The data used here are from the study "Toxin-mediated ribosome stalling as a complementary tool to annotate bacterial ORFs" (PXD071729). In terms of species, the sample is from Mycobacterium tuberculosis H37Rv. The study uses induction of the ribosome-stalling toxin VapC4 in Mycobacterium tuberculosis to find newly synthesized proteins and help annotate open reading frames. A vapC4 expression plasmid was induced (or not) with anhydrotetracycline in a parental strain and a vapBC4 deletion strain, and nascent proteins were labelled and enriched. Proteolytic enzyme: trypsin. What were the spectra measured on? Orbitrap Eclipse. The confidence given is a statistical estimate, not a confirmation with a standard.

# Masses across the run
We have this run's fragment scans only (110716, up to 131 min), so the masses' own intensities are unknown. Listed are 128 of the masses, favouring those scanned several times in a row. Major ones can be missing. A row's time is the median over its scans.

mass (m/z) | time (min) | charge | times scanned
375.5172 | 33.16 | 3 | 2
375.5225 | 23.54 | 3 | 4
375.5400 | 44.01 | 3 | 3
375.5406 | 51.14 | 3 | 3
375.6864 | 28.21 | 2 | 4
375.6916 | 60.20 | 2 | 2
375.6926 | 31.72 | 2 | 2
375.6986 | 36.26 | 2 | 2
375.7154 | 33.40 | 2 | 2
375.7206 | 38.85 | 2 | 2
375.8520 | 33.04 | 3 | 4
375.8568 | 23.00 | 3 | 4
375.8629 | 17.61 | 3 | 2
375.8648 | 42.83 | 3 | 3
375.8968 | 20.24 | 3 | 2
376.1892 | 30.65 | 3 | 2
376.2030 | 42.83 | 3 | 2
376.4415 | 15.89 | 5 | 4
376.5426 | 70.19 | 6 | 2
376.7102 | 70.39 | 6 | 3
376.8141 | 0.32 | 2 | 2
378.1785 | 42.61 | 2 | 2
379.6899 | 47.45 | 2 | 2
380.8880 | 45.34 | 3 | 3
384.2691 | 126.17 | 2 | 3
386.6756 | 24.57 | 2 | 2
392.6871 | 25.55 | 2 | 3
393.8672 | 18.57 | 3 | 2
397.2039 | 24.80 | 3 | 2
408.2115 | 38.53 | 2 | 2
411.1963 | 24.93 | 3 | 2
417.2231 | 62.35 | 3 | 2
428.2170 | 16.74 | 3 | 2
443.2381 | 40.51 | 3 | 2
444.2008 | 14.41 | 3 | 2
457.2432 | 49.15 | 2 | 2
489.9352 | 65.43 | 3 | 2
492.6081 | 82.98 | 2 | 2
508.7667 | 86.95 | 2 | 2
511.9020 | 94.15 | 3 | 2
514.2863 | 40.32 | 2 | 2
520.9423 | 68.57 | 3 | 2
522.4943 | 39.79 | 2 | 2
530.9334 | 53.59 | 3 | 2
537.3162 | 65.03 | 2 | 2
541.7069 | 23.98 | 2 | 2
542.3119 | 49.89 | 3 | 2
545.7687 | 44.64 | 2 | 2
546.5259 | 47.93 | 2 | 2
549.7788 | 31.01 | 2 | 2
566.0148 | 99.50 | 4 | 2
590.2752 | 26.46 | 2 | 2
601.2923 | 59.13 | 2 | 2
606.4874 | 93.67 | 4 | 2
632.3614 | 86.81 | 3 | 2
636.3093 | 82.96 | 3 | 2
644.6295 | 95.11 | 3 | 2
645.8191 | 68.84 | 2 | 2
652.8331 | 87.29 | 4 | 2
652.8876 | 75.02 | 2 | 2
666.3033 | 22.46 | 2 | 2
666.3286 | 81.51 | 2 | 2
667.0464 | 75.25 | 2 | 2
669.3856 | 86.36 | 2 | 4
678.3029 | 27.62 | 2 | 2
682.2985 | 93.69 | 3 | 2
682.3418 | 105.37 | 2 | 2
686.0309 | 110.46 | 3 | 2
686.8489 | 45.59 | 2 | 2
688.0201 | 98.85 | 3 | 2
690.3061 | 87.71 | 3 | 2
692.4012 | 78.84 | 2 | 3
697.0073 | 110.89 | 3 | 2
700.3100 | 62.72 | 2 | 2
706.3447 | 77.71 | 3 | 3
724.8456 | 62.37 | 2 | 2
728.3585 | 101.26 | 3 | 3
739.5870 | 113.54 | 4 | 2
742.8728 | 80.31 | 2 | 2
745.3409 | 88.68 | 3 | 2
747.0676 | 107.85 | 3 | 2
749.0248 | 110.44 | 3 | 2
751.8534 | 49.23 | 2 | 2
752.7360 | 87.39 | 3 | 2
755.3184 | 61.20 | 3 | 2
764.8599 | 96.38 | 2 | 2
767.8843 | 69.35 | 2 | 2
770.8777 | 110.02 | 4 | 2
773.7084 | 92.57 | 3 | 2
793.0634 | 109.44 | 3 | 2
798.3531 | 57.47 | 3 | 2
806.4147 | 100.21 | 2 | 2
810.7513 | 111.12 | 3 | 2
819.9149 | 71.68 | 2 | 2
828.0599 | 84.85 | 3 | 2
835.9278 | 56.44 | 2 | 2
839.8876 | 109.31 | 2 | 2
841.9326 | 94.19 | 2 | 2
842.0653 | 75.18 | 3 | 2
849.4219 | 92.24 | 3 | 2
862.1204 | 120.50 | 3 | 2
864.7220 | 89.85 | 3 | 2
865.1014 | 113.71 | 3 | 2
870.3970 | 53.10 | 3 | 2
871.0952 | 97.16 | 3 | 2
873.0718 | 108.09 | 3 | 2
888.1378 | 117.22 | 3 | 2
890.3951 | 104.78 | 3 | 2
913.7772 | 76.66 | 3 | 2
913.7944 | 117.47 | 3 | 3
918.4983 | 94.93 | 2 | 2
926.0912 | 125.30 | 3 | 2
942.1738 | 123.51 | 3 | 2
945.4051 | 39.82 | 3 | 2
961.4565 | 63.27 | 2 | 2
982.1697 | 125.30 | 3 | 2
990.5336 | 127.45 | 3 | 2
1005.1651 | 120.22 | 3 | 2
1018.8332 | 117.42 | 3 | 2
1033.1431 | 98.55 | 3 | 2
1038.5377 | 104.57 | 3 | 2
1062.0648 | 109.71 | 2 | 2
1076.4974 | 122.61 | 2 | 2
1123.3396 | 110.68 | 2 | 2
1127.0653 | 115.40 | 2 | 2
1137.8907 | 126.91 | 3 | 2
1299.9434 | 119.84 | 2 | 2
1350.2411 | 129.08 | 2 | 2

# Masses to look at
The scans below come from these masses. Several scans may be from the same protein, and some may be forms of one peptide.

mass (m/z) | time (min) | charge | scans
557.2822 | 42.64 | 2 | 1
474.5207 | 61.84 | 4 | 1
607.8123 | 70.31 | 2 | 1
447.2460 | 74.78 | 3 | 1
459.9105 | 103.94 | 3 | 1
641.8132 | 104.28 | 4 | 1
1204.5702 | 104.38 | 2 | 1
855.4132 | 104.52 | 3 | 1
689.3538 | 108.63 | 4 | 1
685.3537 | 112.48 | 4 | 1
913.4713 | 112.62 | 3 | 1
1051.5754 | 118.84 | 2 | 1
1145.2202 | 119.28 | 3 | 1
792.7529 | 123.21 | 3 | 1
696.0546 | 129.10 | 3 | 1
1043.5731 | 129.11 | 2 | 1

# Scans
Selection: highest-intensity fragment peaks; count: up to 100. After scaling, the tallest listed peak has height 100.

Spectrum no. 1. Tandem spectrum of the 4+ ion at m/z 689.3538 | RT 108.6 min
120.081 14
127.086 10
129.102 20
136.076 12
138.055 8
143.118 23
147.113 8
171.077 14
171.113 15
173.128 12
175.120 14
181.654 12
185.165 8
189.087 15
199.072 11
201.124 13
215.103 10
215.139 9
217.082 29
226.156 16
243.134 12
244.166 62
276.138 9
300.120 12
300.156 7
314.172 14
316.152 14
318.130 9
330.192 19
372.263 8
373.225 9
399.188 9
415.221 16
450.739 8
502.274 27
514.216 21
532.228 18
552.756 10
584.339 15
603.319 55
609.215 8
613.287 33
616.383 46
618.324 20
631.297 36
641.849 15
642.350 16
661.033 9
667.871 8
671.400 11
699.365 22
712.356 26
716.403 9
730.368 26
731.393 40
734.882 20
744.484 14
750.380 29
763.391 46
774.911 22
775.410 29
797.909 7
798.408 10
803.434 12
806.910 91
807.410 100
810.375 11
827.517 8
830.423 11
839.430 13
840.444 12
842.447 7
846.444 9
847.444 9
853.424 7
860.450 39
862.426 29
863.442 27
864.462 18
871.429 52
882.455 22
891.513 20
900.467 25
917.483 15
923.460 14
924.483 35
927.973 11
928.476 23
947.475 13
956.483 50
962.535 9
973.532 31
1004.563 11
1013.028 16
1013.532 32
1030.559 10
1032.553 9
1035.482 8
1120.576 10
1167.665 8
Matched peaks: 147.113 (y1), 244.166 (y2), 372.263 (y3), 616.383 (y5), 744.484 (y6), 891.513 (y7), 1167.665 (y9), 584.339 (y9^2), 641.849 (y10^2), 699.365 (y11^2), 734.882 (y12^2), 763.391 (y13^2), 806.910 (y14^2), 871.429 (y15^2), 927.973 (y16^2), 956.483 (y17^2), 1013.028 (y18^2), 217.082 (b2), 318.130 (b3), 532.228 (b5), 631.297 (b6), 730.368 (b7), 900.467 (b9), 129.102 (y1-H2O), 226.156 (y2-H2O), 827.517 (y7-CH4SO), 731.393 (y13-CH4SO^2), 774.911 (y14-CH4SO^2), 797.909 (y14-H2O^2), 839.430 (y15-CH4SO^2), 862.426 (y15-H2O^2), 924.483 (y17-CH4SO^2), 947.475 (y17-H2O^2), 199.072 (b2-H2O), 300.120 (b3-H2O), 399.188 (b4-H2O), 514.216 (b5-H2O), 613.287 (b6-H2O), 712.356 (b7-H2O), 882.455 (b9-H2O), 189.087 (a2), 143.118 (int. LG-CO), 171.113 (int. LG), 173.128 (int. TV-CO), 201.124 (int. TV), 215.103 (int. VD), 215.139 (int. LE-CO), 243.134 (int. LE), 276.138 (int. M(+15.99)K), 300.156 (int. GLE), 314.172 (int. VDV), 316.152 (int. DTV), 373.225 (int. KPF), 415.221 (int. TVDV), 120.081 (F immonium), 136.076 (Y immonium), 642.350 (y10^2 M+1), 775.410 (y14-CH4SO^2 M+1), 798.408 (y14-H2O^2 M+1), 807.410 (y14^2 M+1), 928.476 (y16^2 M+1), 1013.532 (y18^2 M+1)
Peptide: TDTVDVVLGLESGADDYIM(+15.99)KPFKPK
Assignment confidence: 0.99
Other possibilities: nothing close
Protein: DNA-binding response regulator MtrA (mtrA, P9WGM7)

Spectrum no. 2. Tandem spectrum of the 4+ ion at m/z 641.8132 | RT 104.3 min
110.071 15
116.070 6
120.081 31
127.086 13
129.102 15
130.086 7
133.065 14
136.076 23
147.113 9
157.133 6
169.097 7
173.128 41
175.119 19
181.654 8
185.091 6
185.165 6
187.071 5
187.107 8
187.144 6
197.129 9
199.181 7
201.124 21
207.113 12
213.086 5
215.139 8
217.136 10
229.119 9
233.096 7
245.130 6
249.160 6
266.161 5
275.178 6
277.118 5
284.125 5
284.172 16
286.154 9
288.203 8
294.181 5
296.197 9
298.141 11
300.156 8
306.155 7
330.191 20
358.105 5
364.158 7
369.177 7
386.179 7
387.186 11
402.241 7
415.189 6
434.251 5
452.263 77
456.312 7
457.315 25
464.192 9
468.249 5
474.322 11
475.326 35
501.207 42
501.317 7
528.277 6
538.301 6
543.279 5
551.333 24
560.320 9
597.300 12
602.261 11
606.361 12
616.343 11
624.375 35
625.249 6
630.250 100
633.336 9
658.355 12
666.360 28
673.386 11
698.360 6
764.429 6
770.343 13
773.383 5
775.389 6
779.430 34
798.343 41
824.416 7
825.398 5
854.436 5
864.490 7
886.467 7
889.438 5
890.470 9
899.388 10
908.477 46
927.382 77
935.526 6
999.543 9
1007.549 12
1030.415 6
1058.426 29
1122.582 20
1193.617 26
Matched peaks: 147.113 (y1), 284.172 (y2), 452.263 (y4), 551.333 (y5), 666.360 (y6), 908.477 (y8), 1007.549 (y9), 1122.582 (y10), 1193.617 (y11), 386.179 (b3), 501.207 (b4), 630.250 (b5), 364.158 (b6^2), 798.343 (b7), 927.382 (b8), 464.192 (b8^2), 1058.426 (b9), 129.102 (y1-H2O), 130.086 (y1-NH3), 266.161 (y2-H2O), 434.251 (y4-H2O), 890.470 (y8-H2O), 770.343 (b14-H2O^2), 899.388 (a8), 169.097 (int. PA), 173.128 (int. LS-CO), 187.071 (int. AD), 197.129 (int. VP), 201.124 (int. LS), 217.136 (int. ML-CO), 229.119 (int. VE), 245.130 (int. ML), 298.141 (int. EPA), 300.156 (int. IAD), 306.155 (int. PAH), 387.186 (int. SIAD), 110.071 (H immonium)
Peptide: RNDDEPAEMLSIADVEIDVPAHK
Assignment confidence: 0.99
Other possibilities: nothing close
Protein: DNA-binding response regulator MtrA (mtrA, P9WGM7)

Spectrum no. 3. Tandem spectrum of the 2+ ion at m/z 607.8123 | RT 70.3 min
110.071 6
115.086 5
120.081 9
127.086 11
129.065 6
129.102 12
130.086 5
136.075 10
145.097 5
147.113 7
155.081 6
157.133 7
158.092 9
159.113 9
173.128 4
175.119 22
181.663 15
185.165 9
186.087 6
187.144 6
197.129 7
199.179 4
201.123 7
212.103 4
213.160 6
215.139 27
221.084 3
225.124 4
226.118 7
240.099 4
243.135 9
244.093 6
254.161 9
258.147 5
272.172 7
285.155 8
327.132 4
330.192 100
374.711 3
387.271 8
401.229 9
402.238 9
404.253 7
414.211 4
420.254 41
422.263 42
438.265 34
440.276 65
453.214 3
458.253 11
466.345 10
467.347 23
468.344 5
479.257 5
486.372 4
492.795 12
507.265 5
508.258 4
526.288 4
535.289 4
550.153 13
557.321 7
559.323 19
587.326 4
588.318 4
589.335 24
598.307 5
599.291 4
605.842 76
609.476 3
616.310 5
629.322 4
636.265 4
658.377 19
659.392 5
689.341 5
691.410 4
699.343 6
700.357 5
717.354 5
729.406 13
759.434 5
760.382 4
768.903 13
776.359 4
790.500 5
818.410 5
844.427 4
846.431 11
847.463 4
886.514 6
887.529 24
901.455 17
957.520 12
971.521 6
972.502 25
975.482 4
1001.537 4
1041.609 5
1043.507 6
Matched peaks: 175.119 (y1), 272.172 (y2), 458.253 (y3), 557.321 (y4), 658.377 (y5), 729.406 (y6), 844.427 (y7), 901.455 (y8), 972.502 (y9), 243.135 (b2), 158.092 (y1-NH3), 254.161 (y2-H2O), 414.211 (y7-NH3^2), 225.124 (b2-H2O), 215.139 (a2)
Peptide: ELAGDATVWPR
Assignment confidence: 0.99
Other possibilities: nothing close
Protein: D-amino-acid oxidase (dao, P9WP27)

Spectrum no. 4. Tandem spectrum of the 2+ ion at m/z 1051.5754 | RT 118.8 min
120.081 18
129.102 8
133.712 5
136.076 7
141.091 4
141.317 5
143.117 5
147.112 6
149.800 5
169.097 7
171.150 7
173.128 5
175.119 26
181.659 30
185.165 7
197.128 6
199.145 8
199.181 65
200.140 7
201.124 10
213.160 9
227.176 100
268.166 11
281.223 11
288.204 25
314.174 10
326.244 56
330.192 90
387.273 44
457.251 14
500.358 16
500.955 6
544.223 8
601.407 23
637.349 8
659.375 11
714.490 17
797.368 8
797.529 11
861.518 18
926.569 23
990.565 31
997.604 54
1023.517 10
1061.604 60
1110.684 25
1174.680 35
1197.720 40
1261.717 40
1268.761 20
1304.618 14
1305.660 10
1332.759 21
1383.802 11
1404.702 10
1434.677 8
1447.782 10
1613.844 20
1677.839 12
Matched peaks: 175.119 (y1), 288.204 (y2), 387.273 (y3), 500.358 (y4), 601.407 (y5), 714.490 (y6), 861.518 (y7), 990.565 (y8), 1061.604 (y9), 1174.680 (y10), 1261.717 (y11), 1332.759 (y12), 1447.782 (y13), 1677.839 (y15), 227.176 (b2), 326.244 (b3), 797.529 (y7-CH4SO), 926.569 (y8-CH4SO), 997.604 (y9-CH4SO), 1110.684 (y10-CH4SO), 1197.720 (y11-CH4SO), 1268.761 (y12-CH4SO), 1613.844 (y15-CH4SO), 637.349 (b6-H2O), 199.181 (a2), 171.150 (int. VV-CO), 173.128 (int. SL-CO), 185.165 (int. LV-CO), 199.145 (int. VV), 201.124 (int. SL), 213.160 (int. LV)
Peptide: ILVVDDDASLAEM(+15.99)LTIVLR
Assignment confidence: 0.99
Other possibilities: nothing close
Protein: DNA-binding response regulator MtrA (mtrA, P9WGM7)

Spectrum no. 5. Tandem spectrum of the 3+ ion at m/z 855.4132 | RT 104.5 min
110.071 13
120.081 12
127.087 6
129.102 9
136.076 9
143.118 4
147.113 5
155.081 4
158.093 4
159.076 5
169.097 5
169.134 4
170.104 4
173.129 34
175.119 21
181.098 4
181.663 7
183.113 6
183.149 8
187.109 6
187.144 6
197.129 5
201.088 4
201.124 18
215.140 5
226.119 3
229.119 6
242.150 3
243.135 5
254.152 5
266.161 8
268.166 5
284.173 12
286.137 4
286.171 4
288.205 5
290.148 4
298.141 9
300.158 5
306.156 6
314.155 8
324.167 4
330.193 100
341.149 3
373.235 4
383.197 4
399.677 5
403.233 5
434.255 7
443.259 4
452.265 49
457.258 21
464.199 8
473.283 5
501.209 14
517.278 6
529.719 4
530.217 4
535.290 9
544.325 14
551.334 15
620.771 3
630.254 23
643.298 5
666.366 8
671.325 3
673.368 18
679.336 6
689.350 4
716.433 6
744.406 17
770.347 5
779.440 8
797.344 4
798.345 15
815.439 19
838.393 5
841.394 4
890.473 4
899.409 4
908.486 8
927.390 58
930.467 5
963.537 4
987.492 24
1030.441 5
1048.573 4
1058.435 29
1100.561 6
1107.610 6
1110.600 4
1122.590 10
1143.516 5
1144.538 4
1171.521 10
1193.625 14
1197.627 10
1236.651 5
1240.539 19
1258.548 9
The same neutral mass as scan 2, at another charge and at about the same time. Recurring here: scan 2's y1, y2, y4, y5, y6, y8, y10 and y11.
Matched peaks: 147.113 (y1), 284.173 (y2), 452.265 (y4), 551.334 (y5), 666.366 (y6), 779.440 (y7), 908.486 (y8), 1122.590 (y10), 1193.625 (y11), 501.209 (b4), 630.254 (b5), 798.345 (b7), 399.677 (b7^2), 927.390 (b8), 464.199 (b8^2), 1058.435 (b9), 529.719 (b9^2), 1171.521 (b10), 1258.548 (b11), 129.102 (y1-H2O), 434.255 (y4-H2O), 890.473 (y8-H2O), 1240.539 (b11-H2O), 620.771 (b11-H2O^2), 770.347 (b14-H2O^2), 1030.441 (a9), 1143.516 (a10), 268.166 (int. VPA), 298.141 (int. EPA), 300.158 (int. IAD), 383.197 (int. DVPA), 110.071 (H immonium), 530.217 (b9^2 M+1)
Peptide: RNDDEPAEMLSIADVEIDVPAHK
Assignment confidence: 0.99
Other possibilities: nothing close
Protein: DNA-binding response regulator MtrA (mtrA, P9WGM7)

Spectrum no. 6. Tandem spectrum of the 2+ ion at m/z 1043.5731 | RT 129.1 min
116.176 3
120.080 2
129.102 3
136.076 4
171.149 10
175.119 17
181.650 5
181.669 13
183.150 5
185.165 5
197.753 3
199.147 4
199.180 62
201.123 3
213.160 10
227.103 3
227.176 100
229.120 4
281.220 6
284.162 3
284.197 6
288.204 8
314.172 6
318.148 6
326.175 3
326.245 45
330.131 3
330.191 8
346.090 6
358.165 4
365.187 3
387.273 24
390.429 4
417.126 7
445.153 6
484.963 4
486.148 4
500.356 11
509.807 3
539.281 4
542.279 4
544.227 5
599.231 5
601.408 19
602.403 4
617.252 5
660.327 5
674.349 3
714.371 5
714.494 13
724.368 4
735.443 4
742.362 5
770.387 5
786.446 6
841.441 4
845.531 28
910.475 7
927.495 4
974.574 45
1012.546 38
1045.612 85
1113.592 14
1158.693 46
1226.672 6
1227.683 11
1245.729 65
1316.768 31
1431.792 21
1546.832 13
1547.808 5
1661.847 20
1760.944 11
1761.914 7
Relative to scan 4, the neutral mass is about 16.00 Da lighter. Recurring here: that scan's b2, b3, y1, y2, y3, y4, y5 and y6. Moved by the same mass: scan 4's y7 to 845.531, y8 to 974.574, y9 to 1045.612, y10 to 1158.693, y11 to 1245.729.
Matched peaks: 175.119 (y1), 288.204 (y2), 387.273 (y3), 500.356 (y4), 601.408 (y5), 714.494 (y6), 845.531 (y7), 974.574 (y8), 1045.612 (y9), 1158.693 (y10), 1245.729 (y11), 1316.768 (y12), 1431.792 (y13), 1546.832 (y14), 1661.847 (y15), 227.176 (b2), 326.245 (b3), 770.387 (b7), 841.441 (b8), 199.180 (a2), 185.165 (int. LV-CO), 201.123 (int. SL), 213.160 (int. LV), 314.172 (int. VVD), 330.131 (int. VDD), 346.090 (int. DDD), 417.126 (int. DDDA)
Peptide: ILVVDDDASLAEMLTIVLR
Assignment confidence: 0.99
Other possibilities: nothing close
Protein: DNA-binding response regulator MtrA (mtrA, P9WGM7)

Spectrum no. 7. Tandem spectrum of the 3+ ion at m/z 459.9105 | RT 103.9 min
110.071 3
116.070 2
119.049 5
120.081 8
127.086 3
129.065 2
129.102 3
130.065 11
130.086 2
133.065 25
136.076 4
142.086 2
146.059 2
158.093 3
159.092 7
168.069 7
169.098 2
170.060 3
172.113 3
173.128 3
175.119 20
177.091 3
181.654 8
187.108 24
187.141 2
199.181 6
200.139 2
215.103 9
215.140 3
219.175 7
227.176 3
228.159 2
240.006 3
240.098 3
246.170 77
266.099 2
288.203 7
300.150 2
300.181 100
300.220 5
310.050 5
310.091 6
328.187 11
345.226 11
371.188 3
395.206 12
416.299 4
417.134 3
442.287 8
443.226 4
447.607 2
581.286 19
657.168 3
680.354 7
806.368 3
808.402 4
Matched peaks: 175.119 (y1), 395.206 (y3), 581.286 (y4), 680.354 (y5), 215.103 (b2), 328.187 (b3), 158.093 (y1-NH3), 187.108 (a2), 136.076 (Y immonium), 159.092 (W immonium)
Peptide: DVLLEQVWGYR
Assignment confidence: 0.99
Other possibilities: nothing close
Protein: DNA-binding response regulator MtrA (mtrA, P9WGM7)

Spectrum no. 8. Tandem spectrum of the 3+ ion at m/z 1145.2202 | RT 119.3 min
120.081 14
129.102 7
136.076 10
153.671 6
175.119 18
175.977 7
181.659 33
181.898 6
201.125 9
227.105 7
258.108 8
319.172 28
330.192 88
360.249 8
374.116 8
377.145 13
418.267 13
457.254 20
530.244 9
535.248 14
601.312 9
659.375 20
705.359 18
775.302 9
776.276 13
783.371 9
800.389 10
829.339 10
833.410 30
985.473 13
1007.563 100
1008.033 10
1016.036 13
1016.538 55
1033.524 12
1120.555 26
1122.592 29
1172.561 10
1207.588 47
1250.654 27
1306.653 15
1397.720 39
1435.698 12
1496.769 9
Matched peaks: 175.119 (y1), 319.172 (y3), 535.248 (y5), 705.359 (y7), 833.410 (y8), 1033.524 (y10), 1120.555 (y11), 1207.588 (y12), 1306.653 (y13), 1435.698 (y14), 800.389 (b7), 985.473 (b9), 783.371 (b7-NH3), 201.125 (a2)
Peptide: VEQMIAQGQWAEAQDELAEVSSTVQAVTDGSR
Assignment confidence: 0.90
Other possibilities: nothing close
Protein: Anti-sigma-D factor RsdA (rsdA, P9WJ71)

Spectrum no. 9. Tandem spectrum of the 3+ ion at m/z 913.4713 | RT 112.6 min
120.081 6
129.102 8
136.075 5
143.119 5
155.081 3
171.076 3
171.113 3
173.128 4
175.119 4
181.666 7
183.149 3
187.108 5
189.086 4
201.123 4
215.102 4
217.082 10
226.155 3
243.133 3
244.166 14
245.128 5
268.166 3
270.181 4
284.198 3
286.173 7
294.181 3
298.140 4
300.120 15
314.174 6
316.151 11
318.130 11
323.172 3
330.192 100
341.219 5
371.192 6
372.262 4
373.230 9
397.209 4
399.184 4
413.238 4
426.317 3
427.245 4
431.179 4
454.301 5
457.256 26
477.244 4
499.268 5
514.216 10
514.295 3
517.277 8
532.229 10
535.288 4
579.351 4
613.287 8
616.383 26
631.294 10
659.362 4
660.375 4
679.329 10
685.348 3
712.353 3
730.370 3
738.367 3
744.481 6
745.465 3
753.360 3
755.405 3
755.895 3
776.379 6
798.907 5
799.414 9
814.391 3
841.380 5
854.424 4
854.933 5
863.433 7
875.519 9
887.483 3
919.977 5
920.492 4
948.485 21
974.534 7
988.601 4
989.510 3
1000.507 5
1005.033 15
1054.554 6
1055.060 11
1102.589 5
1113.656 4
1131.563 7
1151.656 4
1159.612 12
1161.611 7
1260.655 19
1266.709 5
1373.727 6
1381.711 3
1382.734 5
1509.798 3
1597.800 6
Relative to scan 1, the neutral mass is about 15.99 Da lighter. Shared peaks include that scan's b3, b5, b6, b7, y2, y3, y5 and y6. Shifted by that mass, divided by the ion's charge: scan 1's y7 to 875.519, y9 to 1151.656, y13^2 to 755.405, y14^2 to 798.907, y15^2 to 863.433.
Matched peaks: 244.166 (y2), 372.262 (y3), 616.383 (y5), 744.481 (y6), 875.519 (y7), 988.601 (y8), 1151.656 (y9), 1266.709 (y10), 1381.711 (y11), 1509.798 (y13), 755.405 (y13^2), 798.907 (y14^2), 863.433 (y15^2), 919.977 (y16^2), 948.485 (y17^2), 1005.033 (y18^2), 1054.554 (y19^2), 1161.611 (y21^2), 217.082 (b2), 318.130 (b3), 532.229 (b5), 631.294 (b6), 730.370 (b7), 129.102 (y1-H2O), 226.155 (y2-H2O), 854.424 (y15-H2O^2), 854.933 (y15-NH3^2), 300.120 (b3-H2O), 399.184 (b4-H2O), 514.216 (b5-H2O), 613.287 (b6-H2O), 712.353 (b7-H2O), 189.086 (a2), 270.181 (int. VLG), 284.198 (int. LGL), 298.140 (int. DTV-H2O), 314.174 (int. VDV), 316.151 (int. DTV), 373.230 (int. IMK), 413.238 (int. VDVV), 431.179 (int. DTVD), 120.081 (F immonium), 136.075 (Y immonium), 799.414 (y14^2 M+1), 1055.060 (y19^2 M+1)
Peptide: TDTVDVVLGLESGADDYIMKPFKPK
Assignment confidence: 0.99
Other possibilities: nothing close
Protein: DNA-binding response regulator MtrA (mtrA, P9WGM7)

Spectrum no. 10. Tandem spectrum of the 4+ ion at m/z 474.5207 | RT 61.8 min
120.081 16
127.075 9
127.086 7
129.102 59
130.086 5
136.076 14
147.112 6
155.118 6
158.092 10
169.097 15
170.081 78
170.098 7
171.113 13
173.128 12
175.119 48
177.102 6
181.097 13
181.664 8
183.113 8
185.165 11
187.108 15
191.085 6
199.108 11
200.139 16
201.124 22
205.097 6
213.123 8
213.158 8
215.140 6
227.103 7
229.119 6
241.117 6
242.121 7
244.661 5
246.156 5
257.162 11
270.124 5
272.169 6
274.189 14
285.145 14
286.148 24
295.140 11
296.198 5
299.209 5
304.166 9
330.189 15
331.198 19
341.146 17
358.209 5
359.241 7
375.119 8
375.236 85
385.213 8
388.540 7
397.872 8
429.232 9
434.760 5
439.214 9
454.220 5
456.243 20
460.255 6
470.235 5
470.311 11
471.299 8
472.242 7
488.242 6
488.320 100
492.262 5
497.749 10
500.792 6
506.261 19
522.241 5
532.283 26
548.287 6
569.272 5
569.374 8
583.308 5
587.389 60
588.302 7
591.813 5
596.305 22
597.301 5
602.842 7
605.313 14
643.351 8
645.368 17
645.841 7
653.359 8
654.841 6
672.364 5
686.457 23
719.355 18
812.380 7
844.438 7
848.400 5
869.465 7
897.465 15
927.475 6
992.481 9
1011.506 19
Matched peaks: 175.119 (y1), 274.189 (y2), 375.236 (y3), 488.320 (y4), 244.661 (y4^2), 587.389 (y5), 686.457 (y6), 200.139 (b2), 299.209 (b3), 897.465 (b8), 1011.506 (b9), 506.261 (b9^2), 605.313 (b11^2), 654.841 (b12^2), 158.092 (y1-NH3), 257.162 (y2-NH3), 358.209 (y3-NH3), 470.311 (y4-H2O), 471.299 (y4-NH3), 569.374 (y5-H2O), 183.113 (b2-NH3), 653.359 (b6-H2O), 497.749 (b9-NH3^2), 596.305 (b11-H2O^2), 645.841 (b12-H2O^2), 341.146 (int. PEN), 472.242 (int. VEKD)
Peptide: AKVEKDPENPTVVLTVR
Assignment confidence: 0.98
Other possibilities: nothing close
Protein: DNA-binding response regulator MtrA (mtrA, P9WGM7)

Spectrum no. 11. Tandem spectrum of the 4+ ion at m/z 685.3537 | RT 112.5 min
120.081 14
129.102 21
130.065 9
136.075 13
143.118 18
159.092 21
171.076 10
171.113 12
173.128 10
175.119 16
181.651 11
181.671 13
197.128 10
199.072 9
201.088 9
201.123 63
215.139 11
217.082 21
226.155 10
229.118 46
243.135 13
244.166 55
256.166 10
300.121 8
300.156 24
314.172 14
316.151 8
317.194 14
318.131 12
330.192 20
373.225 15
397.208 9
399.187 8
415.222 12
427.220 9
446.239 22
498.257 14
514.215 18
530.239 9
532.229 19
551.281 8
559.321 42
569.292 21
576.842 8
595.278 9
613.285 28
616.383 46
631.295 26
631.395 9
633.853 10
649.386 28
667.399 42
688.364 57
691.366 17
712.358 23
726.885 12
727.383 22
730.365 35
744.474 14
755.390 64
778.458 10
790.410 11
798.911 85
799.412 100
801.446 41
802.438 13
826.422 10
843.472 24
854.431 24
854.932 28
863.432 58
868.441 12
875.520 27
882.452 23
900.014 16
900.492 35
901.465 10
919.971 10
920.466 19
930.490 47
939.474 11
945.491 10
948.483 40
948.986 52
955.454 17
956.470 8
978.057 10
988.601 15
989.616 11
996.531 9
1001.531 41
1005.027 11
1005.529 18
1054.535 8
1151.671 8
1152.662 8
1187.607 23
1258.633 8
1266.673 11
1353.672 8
Same neutral mass as scan 9, at another charge and at about the same time. The peaks in common include scan 9's y8, y9, y13^2, y14^2, y15^2, y16^2, y17^2 and y18^2.
Matched peaks: 244.166 (y2), 616.383 (y5), 744.474 (y6), 875.520 (y7), 988.601 (y8), 1151.671 (y9), 633.853 (y10^2), 691.366 (y11^2), 726.885 (y12^2), 755.390 (y13^2), 798.911 (y14^2), 863.432 (y15^2), 919.971 (y16^2), 948.483 (y17^2), 1005.027 (y18^2), 217.082 (b2), 318.131 (b3), 532.229 (b5), 631.295 (b6), 730.365 (b7), 129.102 (y1-H2O), 226.155 (y2-H2O), 854.431 (y15-H2O^2), 939.474 (y17-H2O^2), 199.072 (b2-H2O), 300.121 (b3-H2O), 399.187 (b4-H2O), 514.215 (b5-H2O), 613.285 (b6-H2O), 712.358 (b7-H2O), 882.452 (b9-H2O), 314.172 (int. VDV), 316.151 (int. DTV), 373.225 (int. IMK), 415.222 (int. TVDV), 120.081 (F immonium), 136.075 (Y immonium), 799.412 (y14^2 M+1), 854.932 (y15-H2O^2 M+1), 920.466 (y16^2 M+1), 948.986 (y17^2 M+1), 1005.529 (y18^2 M+1)
Peptide: TDTVDVVLGLESGADDYIMKPFKPK
Assignment confidence: 0.99
Other possibilities: nothing close
Protein: DNA-binding response regulator MtrA (mtrA, P9WGM7)
Probably co-isolated: DLAPVTEAAWAEIELEAAR, charge 3, m/z 685.69; its peaks: 175.119 (y1), 229.118 (b2), 300.156 (b3), 317.194 (y3), 397.208 (b4), 446.239 (y4), 559.321 (y5), 688.364 (y6), 801.446 (y7), 868.441 (b9), 930.490 (y8), 1001.531 (y9), 1187.607 (y10)

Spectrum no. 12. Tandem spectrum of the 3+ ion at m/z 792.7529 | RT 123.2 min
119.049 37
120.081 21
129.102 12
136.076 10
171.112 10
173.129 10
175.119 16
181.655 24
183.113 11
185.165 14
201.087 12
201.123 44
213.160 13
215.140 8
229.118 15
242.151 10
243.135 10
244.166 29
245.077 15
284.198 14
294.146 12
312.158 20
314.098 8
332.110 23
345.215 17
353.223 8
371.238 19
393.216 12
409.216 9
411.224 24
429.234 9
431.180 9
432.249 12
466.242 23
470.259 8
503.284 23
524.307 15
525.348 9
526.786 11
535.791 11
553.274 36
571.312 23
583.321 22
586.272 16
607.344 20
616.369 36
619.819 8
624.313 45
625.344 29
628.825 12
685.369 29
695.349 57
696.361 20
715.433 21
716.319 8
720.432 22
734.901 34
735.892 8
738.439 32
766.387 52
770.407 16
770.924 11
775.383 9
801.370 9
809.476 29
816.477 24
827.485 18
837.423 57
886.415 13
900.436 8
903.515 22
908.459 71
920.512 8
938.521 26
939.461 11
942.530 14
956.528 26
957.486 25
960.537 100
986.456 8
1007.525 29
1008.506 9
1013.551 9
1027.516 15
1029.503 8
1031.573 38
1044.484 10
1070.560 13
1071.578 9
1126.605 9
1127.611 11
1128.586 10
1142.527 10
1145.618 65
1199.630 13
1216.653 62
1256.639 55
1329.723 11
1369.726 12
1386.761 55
Matched peaks: 175.119 (y1), 409.216 (y3), 466.242 (y4), 553.274 (y5), 624.313 (y6), 695.349 (y7), 766.387 (y8), 837.423 (y9), 908.459 (y10), 1007.525 (y11), 213.160 (b2), 284.198 (b3), 957.486 (b9), 1256.639 (b12), 1369.726 (b13), 185.165 (a2), 242.151 (int. VAA), 314.098 (int. TDD-H2O), 332.110 (int. TDD), 120.081 (F immonium)
Peptide: IVALQTDDTIADLVAAAAASGFSR
Assignment confidence: 0.99
Other possibilities: nothing close
Protein: UPF0053 protein Rv1842c (Rv1842c, P9WFP3) (or a close relative)

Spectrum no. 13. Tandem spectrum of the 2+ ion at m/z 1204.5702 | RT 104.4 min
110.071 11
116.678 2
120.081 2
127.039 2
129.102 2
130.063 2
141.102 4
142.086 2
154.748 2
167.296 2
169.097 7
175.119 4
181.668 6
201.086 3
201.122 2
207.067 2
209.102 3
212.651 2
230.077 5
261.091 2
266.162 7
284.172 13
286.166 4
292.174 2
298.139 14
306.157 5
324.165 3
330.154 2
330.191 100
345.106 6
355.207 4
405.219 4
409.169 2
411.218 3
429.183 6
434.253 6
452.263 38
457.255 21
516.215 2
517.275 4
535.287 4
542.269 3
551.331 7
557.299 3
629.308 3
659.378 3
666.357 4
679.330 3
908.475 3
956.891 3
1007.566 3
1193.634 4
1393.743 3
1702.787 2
Compared with scan 5, this peptide measures about 156.09 Da lighter. Shared peaks include that scan's y2, y4, y5, y6, y8 and y11.
Matched peaks: 284.172 (y2), 355.207 (y3), 452.263 (y4), 551.331 (y5), 666.357 (y6), 908.475 (y8), 1007.566 (y9), 1193.634 (y11), 1393.743 (y13), 230.077 (b2), 345.106 (b3), 129.102 (y1-H2O), 266.162 (y2-H2O), 434.253 (y4-H2O), 298.139 (int. EPA), 306.157 (int. PAH), 429.183 (int. PAEM), 542.269 (int. PAEML), 110.071 (H immonium)
Peptide: NDDEPAEMLSIADVEIDVPAHK
Assignment confidence: 0.99
Other possibilities: nothing close
Protein: DNA-binding response regulator MtrA (mtrA, P9WGM7)

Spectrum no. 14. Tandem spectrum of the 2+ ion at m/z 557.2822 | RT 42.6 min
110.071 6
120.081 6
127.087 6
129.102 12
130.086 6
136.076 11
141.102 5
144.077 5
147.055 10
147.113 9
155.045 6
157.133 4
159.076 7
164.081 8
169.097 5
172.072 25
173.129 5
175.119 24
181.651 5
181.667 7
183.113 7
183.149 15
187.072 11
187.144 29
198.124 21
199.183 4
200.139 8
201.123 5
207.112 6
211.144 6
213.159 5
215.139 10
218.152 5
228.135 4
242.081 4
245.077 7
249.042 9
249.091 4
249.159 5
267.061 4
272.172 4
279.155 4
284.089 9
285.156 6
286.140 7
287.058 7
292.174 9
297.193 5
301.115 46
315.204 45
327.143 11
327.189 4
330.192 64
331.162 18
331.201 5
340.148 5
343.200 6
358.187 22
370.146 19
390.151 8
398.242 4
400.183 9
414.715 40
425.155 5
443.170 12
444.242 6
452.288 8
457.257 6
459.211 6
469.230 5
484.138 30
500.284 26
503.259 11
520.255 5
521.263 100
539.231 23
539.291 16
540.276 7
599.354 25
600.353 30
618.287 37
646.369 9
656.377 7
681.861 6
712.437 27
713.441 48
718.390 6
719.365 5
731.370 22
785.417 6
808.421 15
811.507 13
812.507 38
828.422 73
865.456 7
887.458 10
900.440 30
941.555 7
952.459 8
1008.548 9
Matched peaks: 175.119 (y1), 503.259 (y4), 618.287 (y5), 731.370 (y6), 828.422 (y7), 414.715 (y7^2), 187.072 (b2), 286.140 (b3), 159.076 (a2)
Peptide: ADVPLDAQER
Assignment confidence: 0.99
Other possibilities: nothing close
Protein: TIGR03085 family protein (Rv1929c, P95285)
Probably co-isolated: NGEVLVGQPAK, charge 2, m/z 556.31; its peaks: 147.113 (y1), 172.072 (b2), 218.152 (y2), 301.115 (b3), 315.204 (y3), 400.183 (b4), 500.284 (y5), 599.354 (y6), 712.437 (y7), 811.507 (y8)

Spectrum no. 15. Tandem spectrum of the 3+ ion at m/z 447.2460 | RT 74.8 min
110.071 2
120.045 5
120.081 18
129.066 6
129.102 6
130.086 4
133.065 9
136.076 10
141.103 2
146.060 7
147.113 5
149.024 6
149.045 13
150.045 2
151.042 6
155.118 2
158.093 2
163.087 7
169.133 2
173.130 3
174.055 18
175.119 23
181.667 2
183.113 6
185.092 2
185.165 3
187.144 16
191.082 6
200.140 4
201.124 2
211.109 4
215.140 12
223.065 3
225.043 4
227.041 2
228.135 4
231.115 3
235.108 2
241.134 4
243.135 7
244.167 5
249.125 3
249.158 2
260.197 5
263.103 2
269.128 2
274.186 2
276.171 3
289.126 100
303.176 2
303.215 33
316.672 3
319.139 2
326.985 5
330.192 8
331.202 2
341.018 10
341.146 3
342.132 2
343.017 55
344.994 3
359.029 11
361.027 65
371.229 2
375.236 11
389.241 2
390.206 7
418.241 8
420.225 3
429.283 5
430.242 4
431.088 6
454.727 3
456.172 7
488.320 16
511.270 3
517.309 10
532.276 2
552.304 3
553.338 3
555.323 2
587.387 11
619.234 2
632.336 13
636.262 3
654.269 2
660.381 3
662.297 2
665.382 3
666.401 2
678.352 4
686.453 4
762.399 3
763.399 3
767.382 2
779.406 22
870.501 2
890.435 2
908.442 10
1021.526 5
Compared with scan 10, this peptide measures about 555.34 Da lighter. Shared peaks include that scan's y1, y2, y3, y4, y5 and y6. Moved by the same mass: that scan's b8 to 342.132 (b3 here), b9 to 456.172 (b4 here).
Matched peaks: 175.119 (y1), 274.186 (y2), 375.236 (y3), 488.320 (y4), 587.387 (y5), 686.453 (y6), 342.132 (b3), 456.172 (b4), 654.269 (b6), 158.093 (y1-NH3), 555.323 (y10-H2O^2), 636.262 (b6-H2O), 185.092 (a2)
Peptide: DPENPTVVLTVR
Assignment confidence: 0.90
Other possibilities: nothing close
Protein: DNA-binding response regulator MtrA (mtrA, P9WGM7)

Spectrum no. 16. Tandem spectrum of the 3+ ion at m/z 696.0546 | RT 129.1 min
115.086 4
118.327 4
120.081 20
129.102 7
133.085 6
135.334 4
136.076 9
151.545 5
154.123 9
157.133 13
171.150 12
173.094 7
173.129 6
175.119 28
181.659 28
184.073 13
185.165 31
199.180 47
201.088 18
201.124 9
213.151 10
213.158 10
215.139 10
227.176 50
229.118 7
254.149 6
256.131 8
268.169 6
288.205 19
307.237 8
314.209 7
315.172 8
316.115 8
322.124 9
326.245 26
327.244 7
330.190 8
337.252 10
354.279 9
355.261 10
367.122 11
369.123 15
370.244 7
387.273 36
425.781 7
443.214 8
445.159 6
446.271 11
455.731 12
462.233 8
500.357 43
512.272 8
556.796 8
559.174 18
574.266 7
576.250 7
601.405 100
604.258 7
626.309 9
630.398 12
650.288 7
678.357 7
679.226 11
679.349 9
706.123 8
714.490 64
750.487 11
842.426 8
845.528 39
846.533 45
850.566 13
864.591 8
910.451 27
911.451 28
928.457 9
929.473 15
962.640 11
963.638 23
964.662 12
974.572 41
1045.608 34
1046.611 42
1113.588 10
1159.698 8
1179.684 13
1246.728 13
The same neutral mass as scan 6, in a different charge state and at about the same time. Recurring here: scan 6's y2, y3, y4, y5, y6, y7, y8 and y9.
Matched peaks: 175.119 (y1), 288.205 (y2), 387.273 (y3), 500.357 (y4), 601.405 (y5), 714.490 (y6), 845.528 (y7), 974.572 (y8), 1045.608 (y9), 227.176 (b2), 326.245 (b3), 928.457 (b9), 370.244 (y3-NH3), 910.451 (b9-H2O), 199.180 (a2), 173.094 (int. AE-CO), 173.129 (int. SL-CO), 185.165 (int. LV-CO), 201.088 (int. AE), 201.124 (int. SL), 213.158 (int. LV), 215.139 (int. LT), 314.209 (int. TIV), 445.159 (int. VDDD), 911.451 (b9-H2O M+1), 1046.611 (y9 M+1)
Peptide: ILVVDDDASLAEMLTIVLR
Assignment confidence: 0.99
Other possibilities: nothing close
Protein: DNA-binding response regulator MtrA (mtrA, P9WGM7)

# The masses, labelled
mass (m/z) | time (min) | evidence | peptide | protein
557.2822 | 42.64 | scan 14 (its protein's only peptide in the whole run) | ADVPLDAQER | TIGR03085 family protein (P95285) (rests on one peptide)
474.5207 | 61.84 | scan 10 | AKVEKDPENPTVVLTVR | mtrA
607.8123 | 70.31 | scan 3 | ELAGDATVWPR | dao
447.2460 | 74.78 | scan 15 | DPENPTVVLTVR | mtrA
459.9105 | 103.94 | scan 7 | DVLLEQVWGYR | mtrA
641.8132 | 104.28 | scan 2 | RNDDEPAEMLSIADVEIDVPAHK | mtrA
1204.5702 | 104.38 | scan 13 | NDDEPAEMLSIADVEIDVPAHK | mtrA
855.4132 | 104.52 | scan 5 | RNDDEPAEMLSIADVEIDVPAHK | mtrA
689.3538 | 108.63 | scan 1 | TDTVDVVLGLESGADDYIM(+15.99)KPFKPK | mtrA
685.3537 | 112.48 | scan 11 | TDTVDVVLGLESGADDYIMKPFKPK | mtrA
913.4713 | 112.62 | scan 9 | TDTVDVVLGLESGADDYIMKPFKPK | mtrA
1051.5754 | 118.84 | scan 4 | ILVVDDDASLAEM(+15.99)LTIVLR | mtrA
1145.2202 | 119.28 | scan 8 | VEQMIAQGQWAEAQDELAEVSSTVQAVTDGSR | rsdA
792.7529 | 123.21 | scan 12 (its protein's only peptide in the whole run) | IVALQTDDTIADLVAAAAASGFSR | Rv1842c (or a close relative) (rests on one peptide)
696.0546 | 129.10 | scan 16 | ILVVDDDASLAEMLTIVLR | mtrA
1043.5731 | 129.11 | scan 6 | ILVVDDDASLAEMLTIVLR | mtrA

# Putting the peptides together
- Scans 1, 2, 4, 5, 6, 7, 9, 10, 11, 13, 15 and 16: 7 peptides of DNA-binding response regulator MtrA (mtrA, P9WGM7). These scans cover residues 8-26, 86-110, 122-144, 176-186 and 203-219 of its 228 residues.